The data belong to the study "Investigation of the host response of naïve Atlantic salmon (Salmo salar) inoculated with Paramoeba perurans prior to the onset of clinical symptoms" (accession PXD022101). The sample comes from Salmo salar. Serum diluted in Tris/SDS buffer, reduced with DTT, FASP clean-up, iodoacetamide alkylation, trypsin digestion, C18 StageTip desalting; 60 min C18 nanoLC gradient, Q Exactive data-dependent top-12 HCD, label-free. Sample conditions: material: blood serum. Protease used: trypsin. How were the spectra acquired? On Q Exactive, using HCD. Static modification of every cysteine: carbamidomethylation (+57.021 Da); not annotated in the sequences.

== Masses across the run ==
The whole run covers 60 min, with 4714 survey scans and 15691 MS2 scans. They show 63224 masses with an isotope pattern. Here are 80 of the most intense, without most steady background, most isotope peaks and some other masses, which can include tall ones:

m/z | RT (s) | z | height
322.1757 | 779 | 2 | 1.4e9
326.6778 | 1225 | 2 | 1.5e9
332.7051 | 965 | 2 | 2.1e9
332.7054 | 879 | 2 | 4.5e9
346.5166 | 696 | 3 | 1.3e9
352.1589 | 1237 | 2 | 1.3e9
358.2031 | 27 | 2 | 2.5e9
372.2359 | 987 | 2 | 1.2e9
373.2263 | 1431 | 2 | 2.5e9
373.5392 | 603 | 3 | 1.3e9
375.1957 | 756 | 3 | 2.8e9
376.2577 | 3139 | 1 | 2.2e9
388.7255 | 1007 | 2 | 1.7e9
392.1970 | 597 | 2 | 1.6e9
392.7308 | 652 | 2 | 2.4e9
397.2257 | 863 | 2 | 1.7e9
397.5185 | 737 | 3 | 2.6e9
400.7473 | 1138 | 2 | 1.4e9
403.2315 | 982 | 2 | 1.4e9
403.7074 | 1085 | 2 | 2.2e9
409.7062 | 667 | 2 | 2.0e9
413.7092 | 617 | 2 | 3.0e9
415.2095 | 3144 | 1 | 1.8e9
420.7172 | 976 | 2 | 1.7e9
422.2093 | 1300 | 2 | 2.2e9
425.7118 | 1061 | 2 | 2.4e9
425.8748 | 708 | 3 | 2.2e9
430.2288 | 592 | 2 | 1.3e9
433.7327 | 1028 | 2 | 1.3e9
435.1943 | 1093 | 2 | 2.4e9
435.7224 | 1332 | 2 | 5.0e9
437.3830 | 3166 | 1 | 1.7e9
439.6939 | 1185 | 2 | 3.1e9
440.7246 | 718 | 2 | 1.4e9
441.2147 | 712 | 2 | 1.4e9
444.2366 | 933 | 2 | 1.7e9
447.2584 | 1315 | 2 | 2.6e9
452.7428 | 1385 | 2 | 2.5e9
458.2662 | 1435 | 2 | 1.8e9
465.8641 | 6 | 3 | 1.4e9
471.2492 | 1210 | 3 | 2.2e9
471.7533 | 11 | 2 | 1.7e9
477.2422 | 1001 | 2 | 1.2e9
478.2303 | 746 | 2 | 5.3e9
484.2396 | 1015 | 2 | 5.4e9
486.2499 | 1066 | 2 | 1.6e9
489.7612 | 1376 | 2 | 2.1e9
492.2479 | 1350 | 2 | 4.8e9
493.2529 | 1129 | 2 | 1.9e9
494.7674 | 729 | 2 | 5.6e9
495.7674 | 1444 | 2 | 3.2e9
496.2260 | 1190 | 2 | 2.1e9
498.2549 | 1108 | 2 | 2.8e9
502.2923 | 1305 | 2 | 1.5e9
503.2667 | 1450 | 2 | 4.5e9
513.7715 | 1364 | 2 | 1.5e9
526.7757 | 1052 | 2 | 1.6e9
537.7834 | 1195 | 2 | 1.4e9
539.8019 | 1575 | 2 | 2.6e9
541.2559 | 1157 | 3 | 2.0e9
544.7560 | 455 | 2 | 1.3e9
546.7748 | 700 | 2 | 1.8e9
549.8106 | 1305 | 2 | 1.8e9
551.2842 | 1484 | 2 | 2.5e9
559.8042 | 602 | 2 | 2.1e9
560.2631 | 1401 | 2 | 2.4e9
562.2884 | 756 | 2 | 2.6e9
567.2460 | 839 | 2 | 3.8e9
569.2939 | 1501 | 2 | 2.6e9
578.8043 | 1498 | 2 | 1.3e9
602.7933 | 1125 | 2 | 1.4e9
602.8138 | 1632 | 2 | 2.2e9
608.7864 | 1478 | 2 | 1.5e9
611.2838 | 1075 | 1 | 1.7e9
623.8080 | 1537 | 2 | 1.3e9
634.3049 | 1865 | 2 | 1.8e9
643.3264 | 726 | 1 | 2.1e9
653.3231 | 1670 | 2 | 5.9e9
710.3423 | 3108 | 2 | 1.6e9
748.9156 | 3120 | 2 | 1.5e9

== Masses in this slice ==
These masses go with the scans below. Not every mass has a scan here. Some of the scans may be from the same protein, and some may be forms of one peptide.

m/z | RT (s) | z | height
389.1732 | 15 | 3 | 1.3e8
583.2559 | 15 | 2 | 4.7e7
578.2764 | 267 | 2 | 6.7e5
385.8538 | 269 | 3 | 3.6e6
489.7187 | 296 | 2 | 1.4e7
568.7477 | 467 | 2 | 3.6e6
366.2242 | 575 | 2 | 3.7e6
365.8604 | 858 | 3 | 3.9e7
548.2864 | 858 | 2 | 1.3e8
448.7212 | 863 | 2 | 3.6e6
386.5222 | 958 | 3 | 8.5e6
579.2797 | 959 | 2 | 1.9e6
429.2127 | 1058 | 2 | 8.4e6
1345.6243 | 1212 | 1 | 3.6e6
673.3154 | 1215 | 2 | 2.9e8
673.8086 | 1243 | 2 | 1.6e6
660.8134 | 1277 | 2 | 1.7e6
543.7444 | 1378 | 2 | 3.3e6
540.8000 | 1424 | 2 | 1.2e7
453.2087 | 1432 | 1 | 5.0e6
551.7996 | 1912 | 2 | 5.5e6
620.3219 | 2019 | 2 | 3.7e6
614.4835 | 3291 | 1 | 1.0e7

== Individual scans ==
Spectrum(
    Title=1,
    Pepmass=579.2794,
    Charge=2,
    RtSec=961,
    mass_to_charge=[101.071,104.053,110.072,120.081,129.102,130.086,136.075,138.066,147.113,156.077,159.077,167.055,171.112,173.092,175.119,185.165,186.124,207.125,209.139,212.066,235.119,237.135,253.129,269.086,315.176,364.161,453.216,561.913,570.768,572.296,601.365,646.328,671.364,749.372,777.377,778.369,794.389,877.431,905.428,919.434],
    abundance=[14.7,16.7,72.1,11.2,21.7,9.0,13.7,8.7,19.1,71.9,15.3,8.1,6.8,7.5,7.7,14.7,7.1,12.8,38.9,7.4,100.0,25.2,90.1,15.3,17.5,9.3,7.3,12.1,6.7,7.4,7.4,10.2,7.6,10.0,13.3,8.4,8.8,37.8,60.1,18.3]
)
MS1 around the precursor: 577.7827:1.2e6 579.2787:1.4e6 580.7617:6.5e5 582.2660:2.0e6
Suggested sequence: ASRPFSMQPH (prob. 99%)
Ion assignments:
  101.071 imm. Q
  104.053 imm. M
  110.072 imm. H
  120.081 imm. F
  138.066 y1-H2O
  156.077 y1
  159.077 b2
  235.119 y2-H2O
  253.129 y2
  315.176 b3
  364.161 y3-NH3
  453.216 b8²⁺
  570.768 prec-NH3²⁺
  646.328 b6
  749.372 a7
  777.377 b7
  877.431 a8
  905.428 b8

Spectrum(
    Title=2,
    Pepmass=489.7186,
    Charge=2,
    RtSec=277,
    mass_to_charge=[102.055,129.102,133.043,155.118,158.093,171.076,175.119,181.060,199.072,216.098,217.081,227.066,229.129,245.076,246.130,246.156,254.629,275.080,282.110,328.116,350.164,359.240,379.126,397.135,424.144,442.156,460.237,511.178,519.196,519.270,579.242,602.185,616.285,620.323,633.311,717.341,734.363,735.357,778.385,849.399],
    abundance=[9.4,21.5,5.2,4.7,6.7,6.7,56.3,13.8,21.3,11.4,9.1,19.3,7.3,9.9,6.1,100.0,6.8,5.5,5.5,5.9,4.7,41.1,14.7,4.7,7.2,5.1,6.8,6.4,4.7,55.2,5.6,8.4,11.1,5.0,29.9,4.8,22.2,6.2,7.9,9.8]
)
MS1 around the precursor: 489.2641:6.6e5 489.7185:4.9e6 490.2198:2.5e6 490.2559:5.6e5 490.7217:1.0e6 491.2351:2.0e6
Suggested sequence: EDTNCLAR (prob. 99%)
Ion assignments:
  102.055 a1
  133.043 imm. C(cam)
  158.093 y1-NH3
  175.119 y1
  216.098 int TN
  217.081 a2
  227.066 b2-H2O
  229.129 y2-NH3
  245.076 b2
  246.156 y2
  275.080 int NC
  328.116 b3-H2O
  359.240 y3
  442.156 b4-H2O
  519.270 y4
  602.185 b5-H2O
  616.285 y5-NH3
  633.311 y5
  717.341 y6-NH3
  734.363 y6

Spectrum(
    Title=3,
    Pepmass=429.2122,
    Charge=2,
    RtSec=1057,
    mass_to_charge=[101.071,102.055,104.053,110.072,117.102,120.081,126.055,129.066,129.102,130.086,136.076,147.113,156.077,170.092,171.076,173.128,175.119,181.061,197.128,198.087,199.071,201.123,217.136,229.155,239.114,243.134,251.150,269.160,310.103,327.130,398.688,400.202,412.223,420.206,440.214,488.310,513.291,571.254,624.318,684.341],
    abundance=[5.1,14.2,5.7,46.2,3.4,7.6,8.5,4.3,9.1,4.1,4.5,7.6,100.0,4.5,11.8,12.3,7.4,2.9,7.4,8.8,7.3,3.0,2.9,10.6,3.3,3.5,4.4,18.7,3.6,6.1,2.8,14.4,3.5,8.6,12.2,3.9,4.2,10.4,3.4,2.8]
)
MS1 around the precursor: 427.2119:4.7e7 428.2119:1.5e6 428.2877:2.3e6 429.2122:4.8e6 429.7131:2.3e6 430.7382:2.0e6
Suggested sequence: QSEIMLH (prob. 98%)
Ion assignments:
  101.071 a1
  102.055 imm. E
  104.053 imm. M
  110.072 imm. H
  156.077 y1
  198.087 b2-H2O
  199.071 b2-NH3
  243.134 int EI
  251.150 y2-H2O
  269.160 y2
  327.130 b3-H2O
  400.202 y3
  420.206 prec-H2O²⁺
  440.214 b4-H2O
  513.291 y4
  571.254 b5-H2O
  624.318 y5-H2O
  684.341 b6-H2O

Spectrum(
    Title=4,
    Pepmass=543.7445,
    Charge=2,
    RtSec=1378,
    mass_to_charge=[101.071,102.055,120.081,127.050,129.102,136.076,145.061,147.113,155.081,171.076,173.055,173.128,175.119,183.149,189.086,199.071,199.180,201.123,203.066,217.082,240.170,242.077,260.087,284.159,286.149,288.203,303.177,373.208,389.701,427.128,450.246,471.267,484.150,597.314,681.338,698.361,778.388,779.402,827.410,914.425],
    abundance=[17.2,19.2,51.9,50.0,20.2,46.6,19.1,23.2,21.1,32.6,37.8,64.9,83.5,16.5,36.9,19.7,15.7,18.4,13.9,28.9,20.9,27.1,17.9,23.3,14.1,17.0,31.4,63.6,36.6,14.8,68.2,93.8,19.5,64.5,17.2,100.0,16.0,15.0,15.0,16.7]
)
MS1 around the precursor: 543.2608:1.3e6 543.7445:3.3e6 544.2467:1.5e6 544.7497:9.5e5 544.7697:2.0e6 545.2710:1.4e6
Suggested sequence: GDSETFFQR (prob. 99%)
Ion assignments:
  101.071 imm. Q
  102.055 imm. E
  120.081 imm. F
  145.061 a2
  173.055 b2
  175.119 y1
  189.086 int SE-CO
  199.071 int SE-H2O
  203.066 int DS
  217.082 int SE
  242.077 b3-H2O
  260.087 b3
  286.149 y2-NH3
  303.177 y2
  450.246 y3
  597.314 y4
  681.338 y5-NH3
  698.361 y5
  827.410 y6

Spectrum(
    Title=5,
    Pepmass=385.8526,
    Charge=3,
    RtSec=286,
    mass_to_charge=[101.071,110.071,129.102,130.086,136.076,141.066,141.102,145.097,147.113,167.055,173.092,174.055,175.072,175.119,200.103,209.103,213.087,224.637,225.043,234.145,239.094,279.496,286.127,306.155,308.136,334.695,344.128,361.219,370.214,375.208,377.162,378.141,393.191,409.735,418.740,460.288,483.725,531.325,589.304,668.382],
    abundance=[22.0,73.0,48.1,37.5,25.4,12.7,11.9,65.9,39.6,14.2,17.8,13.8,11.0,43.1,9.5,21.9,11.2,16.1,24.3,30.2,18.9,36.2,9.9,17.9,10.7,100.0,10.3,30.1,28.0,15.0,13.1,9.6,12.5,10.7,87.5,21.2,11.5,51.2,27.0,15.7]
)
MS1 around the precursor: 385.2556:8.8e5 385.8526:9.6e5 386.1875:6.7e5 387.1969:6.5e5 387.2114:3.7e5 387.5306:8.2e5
Suggested sequence: TAQEHPDMVK (prob. 90%)
Ion assignments:
  101.071 imm. Q
  110.071 imm. H
  129.102 y1-H2O
  130.086 y1-NH3
  145.097 a2
  147.113 y1
  173.092 b2
  344.128 int PDM
  483.725 y8-NH3²⁺
  589.304 y5

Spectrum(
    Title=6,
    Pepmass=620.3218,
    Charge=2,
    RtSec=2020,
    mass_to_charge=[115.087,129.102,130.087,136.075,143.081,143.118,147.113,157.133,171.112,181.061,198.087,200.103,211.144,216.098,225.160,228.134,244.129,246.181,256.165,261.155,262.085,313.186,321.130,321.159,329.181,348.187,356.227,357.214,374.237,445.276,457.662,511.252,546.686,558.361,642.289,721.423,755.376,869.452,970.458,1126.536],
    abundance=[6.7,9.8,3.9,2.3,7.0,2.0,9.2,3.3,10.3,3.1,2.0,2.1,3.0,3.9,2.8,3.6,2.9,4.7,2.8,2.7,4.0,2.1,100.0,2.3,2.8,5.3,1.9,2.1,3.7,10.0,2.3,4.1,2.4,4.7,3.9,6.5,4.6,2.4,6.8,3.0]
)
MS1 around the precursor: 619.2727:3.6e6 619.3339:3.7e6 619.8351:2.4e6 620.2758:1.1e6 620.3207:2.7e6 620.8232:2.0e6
Suggested sequence: IGVSQLMYSNK (prob. 99%)
Ion assignments:
  129.102 y1-H2O
  130.087 y1-NH3
  136.075 imm. Y
  143.118 a2
  147.113 y1
  171.112 b2
  244.129 y2-NH3
  261.155 y2
  329.181 int SQL
  348.187 y3
  357.214 b4
  511.252 y4
  642.289 y5
  755.376 y6
  970.458 y8
Further peaks fit a co-eluting peptide: AALNM[Oxidation]YIAQVK/2 at m/z 619.33, with b2 143.081, y2 246.181, b3 256.165, y3 374.237, y4 445.276, y5 558.361, y6 721.423

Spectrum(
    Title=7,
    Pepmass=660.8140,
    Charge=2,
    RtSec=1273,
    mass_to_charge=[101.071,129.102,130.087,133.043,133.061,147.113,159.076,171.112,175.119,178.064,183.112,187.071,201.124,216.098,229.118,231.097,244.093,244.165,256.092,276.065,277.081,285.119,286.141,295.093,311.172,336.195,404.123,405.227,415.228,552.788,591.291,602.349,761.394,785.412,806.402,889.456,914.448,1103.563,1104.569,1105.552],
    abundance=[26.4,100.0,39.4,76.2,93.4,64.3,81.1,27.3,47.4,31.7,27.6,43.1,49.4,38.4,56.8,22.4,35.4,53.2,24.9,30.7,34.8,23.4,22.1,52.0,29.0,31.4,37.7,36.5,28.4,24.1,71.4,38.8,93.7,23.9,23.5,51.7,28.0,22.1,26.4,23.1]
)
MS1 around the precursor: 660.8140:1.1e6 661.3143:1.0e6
Suggested sequence: TGGSEQGLGEVMR (prob. 99%)
Ion assignments:
  101.071 imm. Q
  159.076 b2
  175.119 y1
  216.098 b3
  285.119 b4-H2O
  286.141 int GEV
  405.227 y3
  591.291 y5
  761.394 y7
  889.456 y8

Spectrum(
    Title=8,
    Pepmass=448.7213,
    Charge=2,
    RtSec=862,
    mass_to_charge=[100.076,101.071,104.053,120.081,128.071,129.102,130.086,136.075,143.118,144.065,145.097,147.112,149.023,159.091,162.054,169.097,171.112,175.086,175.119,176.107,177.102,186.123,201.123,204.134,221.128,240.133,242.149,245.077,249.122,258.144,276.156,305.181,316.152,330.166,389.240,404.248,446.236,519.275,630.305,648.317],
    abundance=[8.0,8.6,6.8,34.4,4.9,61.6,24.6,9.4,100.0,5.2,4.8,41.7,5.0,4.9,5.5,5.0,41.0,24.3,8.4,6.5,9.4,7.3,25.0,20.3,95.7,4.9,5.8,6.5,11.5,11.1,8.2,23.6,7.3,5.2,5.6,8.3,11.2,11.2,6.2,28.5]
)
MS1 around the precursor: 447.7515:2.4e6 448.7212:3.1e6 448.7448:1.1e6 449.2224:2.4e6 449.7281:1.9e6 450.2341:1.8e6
Suggested sequence: TFEDVTGK (prob. 99%)
Ion assignments:
  120.081 imm. F
  129.102 y1-H2O
  130.086 y1-NH3
  147.112 y1
  186.123 y2-H2O
  201.123 int VT
  204.134 y2
  221.128 a2
  240.133 int VTG-H2O
  245.077 int ED
  249.122 b2
  258.144 int VTG
  305.181 y3
  316.152 y6-NH3²⁺
  404.248 y4
  519.275 y5
  630.305 y6-H2O
  648.317 y6

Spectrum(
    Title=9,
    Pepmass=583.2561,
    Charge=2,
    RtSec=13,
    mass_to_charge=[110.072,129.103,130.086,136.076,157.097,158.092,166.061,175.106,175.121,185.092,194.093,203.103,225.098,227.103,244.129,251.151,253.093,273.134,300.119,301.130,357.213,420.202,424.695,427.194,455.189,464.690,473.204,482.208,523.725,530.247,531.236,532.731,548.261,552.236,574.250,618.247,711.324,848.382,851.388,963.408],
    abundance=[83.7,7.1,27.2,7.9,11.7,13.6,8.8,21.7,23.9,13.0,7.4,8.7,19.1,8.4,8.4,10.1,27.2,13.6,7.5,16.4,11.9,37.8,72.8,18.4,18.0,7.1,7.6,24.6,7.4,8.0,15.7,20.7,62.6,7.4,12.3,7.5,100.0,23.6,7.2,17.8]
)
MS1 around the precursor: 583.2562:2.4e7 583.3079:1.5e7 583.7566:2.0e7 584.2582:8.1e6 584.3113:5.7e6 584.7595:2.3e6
Suggested sequence: TTDHYQGGMR (prob. 99%)
Ion assignments:
  110.072 imm. H
  136.076 imm. Y
  158.092 y1-NH3
  175.106 a2
  175.121 y1
  185.092 b2-H2O
  203.103 b2
  225.098 int DH-CO
  253.093 int DH
  273.134 int HY-CO
  300.119 b3-H2O
  301.130 int HY
  420.202 y4
  424.695 y7²⁺
  427.194 a4
  455.189 b4
  473.204 y8-H2O²⁺
  482.208 y8²⁺
  523.725 y9-H2O²⁺
  531.236 y5-NH3
  532.731 y9²⁺
  548.261 y5
  574.250 prec-H2O²⁺
  618.247 b5
  711.324 y6
  848.382 y7
  963.408 y8

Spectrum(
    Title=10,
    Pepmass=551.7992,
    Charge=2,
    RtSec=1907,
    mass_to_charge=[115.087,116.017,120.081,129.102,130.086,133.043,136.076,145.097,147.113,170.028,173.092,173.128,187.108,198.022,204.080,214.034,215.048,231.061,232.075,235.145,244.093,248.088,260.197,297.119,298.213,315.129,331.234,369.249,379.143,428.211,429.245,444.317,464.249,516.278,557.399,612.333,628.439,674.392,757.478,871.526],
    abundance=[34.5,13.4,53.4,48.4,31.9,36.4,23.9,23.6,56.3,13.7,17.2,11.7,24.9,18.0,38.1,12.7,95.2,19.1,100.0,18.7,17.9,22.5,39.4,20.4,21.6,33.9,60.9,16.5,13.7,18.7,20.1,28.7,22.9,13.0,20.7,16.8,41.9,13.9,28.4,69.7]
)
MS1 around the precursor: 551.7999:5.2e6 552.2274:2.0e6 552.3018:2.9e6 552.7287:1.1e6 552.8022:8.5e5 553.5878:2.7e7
Suggested sequence: ACNEALLALK (prob. 99%)
Ion assignments:
  129.102 y1-H2O
  130.086 y1-NH3
  133.043 imm. C(cam)
  147.113 y1
  204.080 a2
  232.075 b2
  244.093 int NE
  260.197 y2
  297.119 int NEA-H2O
  298.213 int ALL
  315.129 int NEA
  331.234 y3
  369.249 int ALLA
  428.211 int NEAL
  444.317 y4
  516.278 y9²⁺
  557.399 y5
  628.439 y6
  757.478 y7
  871.526 y8

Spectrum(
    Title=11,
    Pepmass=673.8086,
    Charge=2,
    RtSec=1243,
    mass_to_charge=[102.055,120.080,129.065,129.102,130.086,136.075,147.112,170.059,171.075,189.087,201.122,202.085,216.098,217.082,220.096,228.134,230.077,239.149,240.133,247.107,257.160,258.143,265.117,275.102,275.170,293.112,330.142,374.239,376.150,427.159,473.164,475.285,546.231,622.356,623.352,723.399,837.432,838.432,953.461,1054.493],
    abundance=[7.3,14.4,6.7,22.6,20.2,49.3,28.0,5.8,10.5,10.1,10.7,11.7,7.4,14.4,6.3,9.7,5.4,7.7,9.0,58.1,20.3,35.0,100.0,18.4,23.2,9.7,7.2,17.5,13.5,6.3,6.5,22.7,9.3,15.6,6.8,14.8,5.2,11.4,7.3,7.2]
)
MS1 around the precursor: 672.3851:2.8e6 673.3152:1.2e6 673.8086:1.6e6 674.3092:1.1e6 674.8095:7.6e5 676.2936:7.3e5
Suggested sequence: EYTDN[Deamidated]TFTVQK (prob. 98%)
Ion assignments:
  102.055 a1
  120.080 imm. F
  129.102 y1-H2O
  130.086 y1-NH3
  136.075 imm. Y
  147.112 y1
  189.087 int TD-CO
  201.122 int TV
  217.082 int TD
  228.134 int VQ
  257.160 y2-H2O
  258.143 y2-NH3
  265.117 a2
  275.102 b2-H2O
  275.170 y2
  293.112 b2
  374.239 y3
  376.150 b3-H2O
  475.285 y4
  622.356 y5
  723.399 y6
  838.432 y7
  953.461 y8
  1054.493 y9

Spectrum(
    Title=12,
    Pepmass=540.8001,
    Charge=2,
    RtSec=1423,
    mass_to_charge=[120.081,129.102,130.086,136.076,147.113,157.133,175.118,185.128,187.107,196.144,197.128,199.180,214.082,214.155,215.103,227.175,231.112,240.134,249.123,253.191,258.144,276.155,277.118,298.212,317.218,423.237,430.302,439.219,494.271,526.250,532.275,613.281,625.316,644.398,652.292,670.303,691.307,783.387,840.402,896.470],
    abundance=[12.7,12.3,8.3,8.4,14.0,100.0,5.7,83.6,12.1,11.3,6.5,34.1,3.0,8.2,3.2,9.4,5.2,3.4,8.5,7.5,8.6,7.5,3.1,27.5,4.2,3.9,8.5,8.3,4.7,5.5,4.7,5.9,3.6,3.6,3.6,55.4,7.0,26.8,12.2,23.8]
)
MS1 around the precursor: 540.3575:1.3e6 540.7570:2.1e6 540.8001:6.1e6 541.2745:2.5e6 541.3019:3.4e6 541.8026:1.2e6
Suggested sequence: AILIGSSYEK (prob. 99%)
Ion assignments:
  129.102 y1-H2O
  130.086 y1-NH3
  136.076 imm. Y
  147.113 y1
  157.133 a2
  185.128 b2
  199.180 int IL-CO
  227.175 int IL
  258.144 y2-H2O
  276.155 y2
  298.212 b3
  439.219 y3
  526.250 y4
  613.281 y5
  652.292 y6-H2O
  670.303 y6
  783.387 y7
  896.470 y8

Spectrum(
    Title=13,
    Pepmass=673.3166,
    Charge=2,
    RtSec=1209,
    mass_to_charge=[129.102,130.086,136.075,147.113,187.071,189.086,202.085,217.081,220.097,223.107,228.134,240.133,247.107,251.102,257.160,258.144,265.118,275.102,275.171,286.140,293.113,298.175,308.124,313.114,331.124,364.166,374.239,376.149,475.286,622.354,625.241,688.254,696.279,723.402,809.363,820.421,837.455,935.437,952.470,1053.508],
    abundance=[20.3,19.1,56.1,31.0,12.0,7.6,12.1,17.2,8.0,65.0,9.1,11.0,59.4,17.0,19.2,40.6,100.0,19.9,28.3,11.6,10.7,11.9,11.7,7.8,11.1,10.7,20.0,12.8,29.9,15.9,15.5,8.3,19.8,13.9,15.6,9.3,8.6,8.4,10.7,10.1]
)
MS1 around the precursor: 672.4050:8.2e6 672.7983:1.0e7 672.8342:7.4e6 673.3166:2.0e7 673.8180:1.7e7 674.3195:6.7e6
Relative to scan 11, the neutral mass is about 0.98 Da lighter. The peaks in common include that scan's b2, y1, y2, y3, y4, y5 and y6. Moved by the same mass: that scan's y8 to 952.470.
Suggested sequence: EYTDNTFTVQK (prob. 99%)
Ion assignments:
  129.102 y1-H2O
  130.086 y1-NH3
  136.075 imm. Y
  147.113 y1
  189.086 int TD-CO
  217.081 int TD
  228.134 int VQ
  257.160 y2-H2O
  258.144 y2-NH3
  265.118 a2
  275.102 b2-H2O
  275.171 y2
  293.113 b2
  313.114 int TDN-H2O
  331.124 int TDN
  374.239 y3
  376.149 b3-H2O
  475.286 y4
  622.354 y5
  723.402 y6
  820.421 y7-NH3
  935.437 y8-NH3
  952.470 y8

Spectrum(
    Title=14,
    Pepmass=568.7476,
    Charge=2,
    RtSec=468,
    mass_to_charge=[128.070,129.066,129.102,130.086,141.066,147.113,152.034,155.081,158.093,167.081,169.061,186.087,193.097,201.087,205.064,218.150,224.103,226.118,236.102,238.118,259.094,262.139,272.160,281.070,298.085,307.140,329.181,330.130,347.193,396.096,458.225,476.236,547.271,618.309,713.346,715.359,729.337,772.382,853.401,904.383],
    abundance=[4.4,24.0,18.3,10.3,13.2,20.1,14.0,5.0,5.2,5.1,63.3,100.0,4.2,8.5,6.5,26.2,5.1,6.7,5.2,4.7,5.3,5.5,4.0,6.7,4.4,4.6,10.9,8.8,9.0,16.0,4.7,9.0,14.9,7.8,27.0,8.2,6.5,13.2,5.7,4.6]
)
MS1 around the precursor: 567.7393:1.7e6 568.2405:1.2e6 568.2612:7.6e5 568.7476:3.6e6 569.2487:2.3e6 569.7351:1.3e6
Suggested sequence: no confident match

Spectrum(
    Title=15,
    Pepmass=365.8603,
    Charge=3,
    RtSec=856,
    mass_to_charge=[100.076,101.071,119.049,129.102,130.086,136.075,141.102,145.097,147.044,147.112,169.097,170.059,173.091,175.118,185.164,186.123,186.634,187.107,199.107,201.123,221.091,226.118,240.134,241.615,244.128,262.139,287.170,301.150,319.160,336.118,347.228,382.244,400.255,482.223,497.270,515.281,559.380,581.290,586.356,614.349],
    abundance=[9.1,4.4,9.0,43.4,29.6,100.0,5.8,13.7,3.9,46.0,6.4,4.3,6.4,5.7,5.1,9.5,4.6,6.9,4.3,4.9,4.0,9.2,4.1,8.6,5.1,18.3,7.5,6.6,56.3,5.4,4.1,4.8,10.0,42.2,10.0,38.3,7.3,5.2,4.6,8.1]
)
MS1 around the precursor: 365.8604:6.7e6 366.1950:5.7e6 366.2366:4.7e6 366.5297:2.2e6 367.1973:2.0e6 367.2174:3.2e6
Suggested sequence: KGTLDVYGDK (prob. 99%)
Ion assignments:
  129.102 y1-H2O
  130.086 y1-NH3
  136.075 imm. Y
  147.112 y1
  169.097 b2-NH3
  186.123 b2
  221.091 int YG
  241.615 y4²⁺
  244.128 y2-H2O
  262.139 y2
  287.170 b3
  301.150 y3-H2O
  319.160 y3
  336.118 int YGD
  382.244 b4-H2O
  400.255 b4
  482.223 y4
  497.270 b5-H2O
  515.281 b5
  581.290 y5
  586.356 a6
  614.349 b6

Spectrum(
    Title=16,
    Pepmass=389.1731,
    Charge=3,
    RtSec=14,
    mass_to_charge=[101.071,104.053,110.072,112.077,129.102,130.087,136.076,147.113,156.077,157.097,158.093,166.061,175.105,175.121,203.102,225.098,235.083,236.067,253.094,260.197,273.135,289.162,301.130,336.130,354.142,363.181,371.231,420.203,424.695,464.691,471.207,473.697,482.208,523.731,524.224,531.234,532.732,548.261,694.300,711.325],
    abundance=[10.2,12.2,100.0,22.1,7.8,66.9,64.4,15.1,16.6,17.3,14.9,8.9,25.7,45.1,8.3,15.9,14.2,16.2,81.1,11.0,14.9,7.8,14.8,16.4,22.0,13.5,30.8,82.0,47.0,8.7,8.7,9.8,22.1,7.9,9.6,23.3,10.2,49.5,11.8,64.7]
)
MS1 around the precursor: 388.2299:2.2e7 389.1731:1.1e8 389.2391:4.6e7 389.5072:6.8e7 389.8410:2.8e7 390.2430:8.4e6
The same neutral mass as scan 9, in a different charge state and at about the same time. The peaks in common include scan 9's b2, y1, y4, y5, y6, y7²⁺, y8²⁺ and y9²⁺.
Suggested sequence: TTDHYQGGMR (prob. 99%)
Ion assignments:
  101.071 imm. Q
  104.053 imm. M
  110.072 imm. H
  136.076 imm. Y
  158.093 y1-NH3
  175.105 a2
  175.121 y1
  203.102 b2
  225.098 int DH-CO
  253.094 int DH
  273.135 int HY-CO
  301.130 int HY
  336.130 int TDH-H2O
  354.142 int TDH
  363.181 y3
  420.203 y4
  424.695 y7²⁺
  473.697 y8-NH3²⁺
  482.208 y8²⁺
  523.731 y9-H2O²⁺
  524.224 y9-NH3²⁺
  531.234 y5-NH3
  532.732 y9²⁺
  548.261 y5
  694.300 y6-NH3
  711.325 y6

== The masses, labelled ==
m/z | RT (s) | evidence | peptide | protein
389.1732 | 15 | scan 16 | TTDHYQGGMR | ferroxidase (A0A1S3KL83)
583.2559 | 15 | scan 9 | TTDHYQGGMR | ferroxidase (A0A1S3KL83)
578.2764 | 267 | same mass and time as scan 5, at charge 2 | TAQEHPDMVK | Carboxypeptidase B2 (A0A1S3MQX7)
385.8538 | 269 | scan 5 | TAQEHPDMVK | Carboxypeptidase B2 (A0A1S3MQX7)
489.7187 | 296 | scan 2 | EDTNCLAR | ferroxidase (A0A1S3KL83)
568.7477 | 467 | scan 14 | no label | -
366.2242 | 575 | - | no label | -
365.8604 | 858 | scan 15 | KGTLDVYGDK | ferroxidase (A0A1S3KL83)
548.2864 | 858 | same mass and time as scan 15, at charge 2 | KGTLDVYGDK | ferroxidase (A0A1S3KL83)
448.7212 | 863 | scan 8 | TFEDVTGK | Cytosolic non-specific dipeptidase (A0A1S3RX09)
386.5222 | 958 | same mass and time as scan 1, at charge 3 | ASRPFSMQPH | ferroxidase (A0A1S3KL83)
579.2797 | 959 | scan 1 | ASRPFSMQPH | ferroxidase (A0A1S3KL83)
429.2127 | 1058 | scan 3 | QSEIMLH | ferroxidase (A0A1S3KL83)
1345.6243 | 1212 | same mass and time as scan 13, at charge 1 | EYTDNTFTVQK | ferroxidase (A0A1S3KL83)
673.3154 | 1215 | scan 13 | EYTDNTFTVQK | ferroxidase (A0A1S3KL83)
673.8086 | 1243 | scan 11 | EYTDN[Deamidated]TFTVQK | ferroxidase (A0A1S3KL83)
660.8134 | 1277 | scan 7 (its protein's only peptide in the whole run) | TGGSEQGLGEVMR | S100 calcium binding protein V2-like isoform X1 (A0ABM3CSN8) (rests on one peptide)
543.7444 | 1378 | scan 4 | GDSETFFQR | ferroxidase (A0A1S3KL83)
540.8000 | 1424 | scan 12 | AILIGSSYEK | Carboxypeptidase B2 (A0A1S3MQX7)
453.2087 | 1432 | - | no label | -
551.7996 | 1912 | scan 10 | ACNEALLALK | Carboxypeptidase B2 (A0A1S3MQX7)
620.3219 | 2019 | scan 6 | IGVSQLMYSNK | Cytosolic non-specific dipeptidase (A0A1S3RX09)
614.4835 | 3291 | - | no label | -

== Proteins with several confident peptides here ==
- Scans 1, 2, 3, 4, 9, 11, 13, 15 and 16: 7 peptides of ferroxidase (cp, A0A1S3KL83). These scans cover residues 173-180, 205-214, 445-453, 469-479, 511-520, 755-764 and 778-784 of its 1122 residues.
- Scans 5, 10 and 12: 3 peptides of Carboxypeptidase B2 (LOC106574315, A0A1S3MQX7). These scans cover residues 137-156 and 404-413 of its 427 residues.
- Scans 6 and 8: 2 peptides of Cytosolic non-specific dipeptidase (LOC106605538, A0A1S3RX09). These scans cover residues 313-323 and 445-452 of its 498 residues.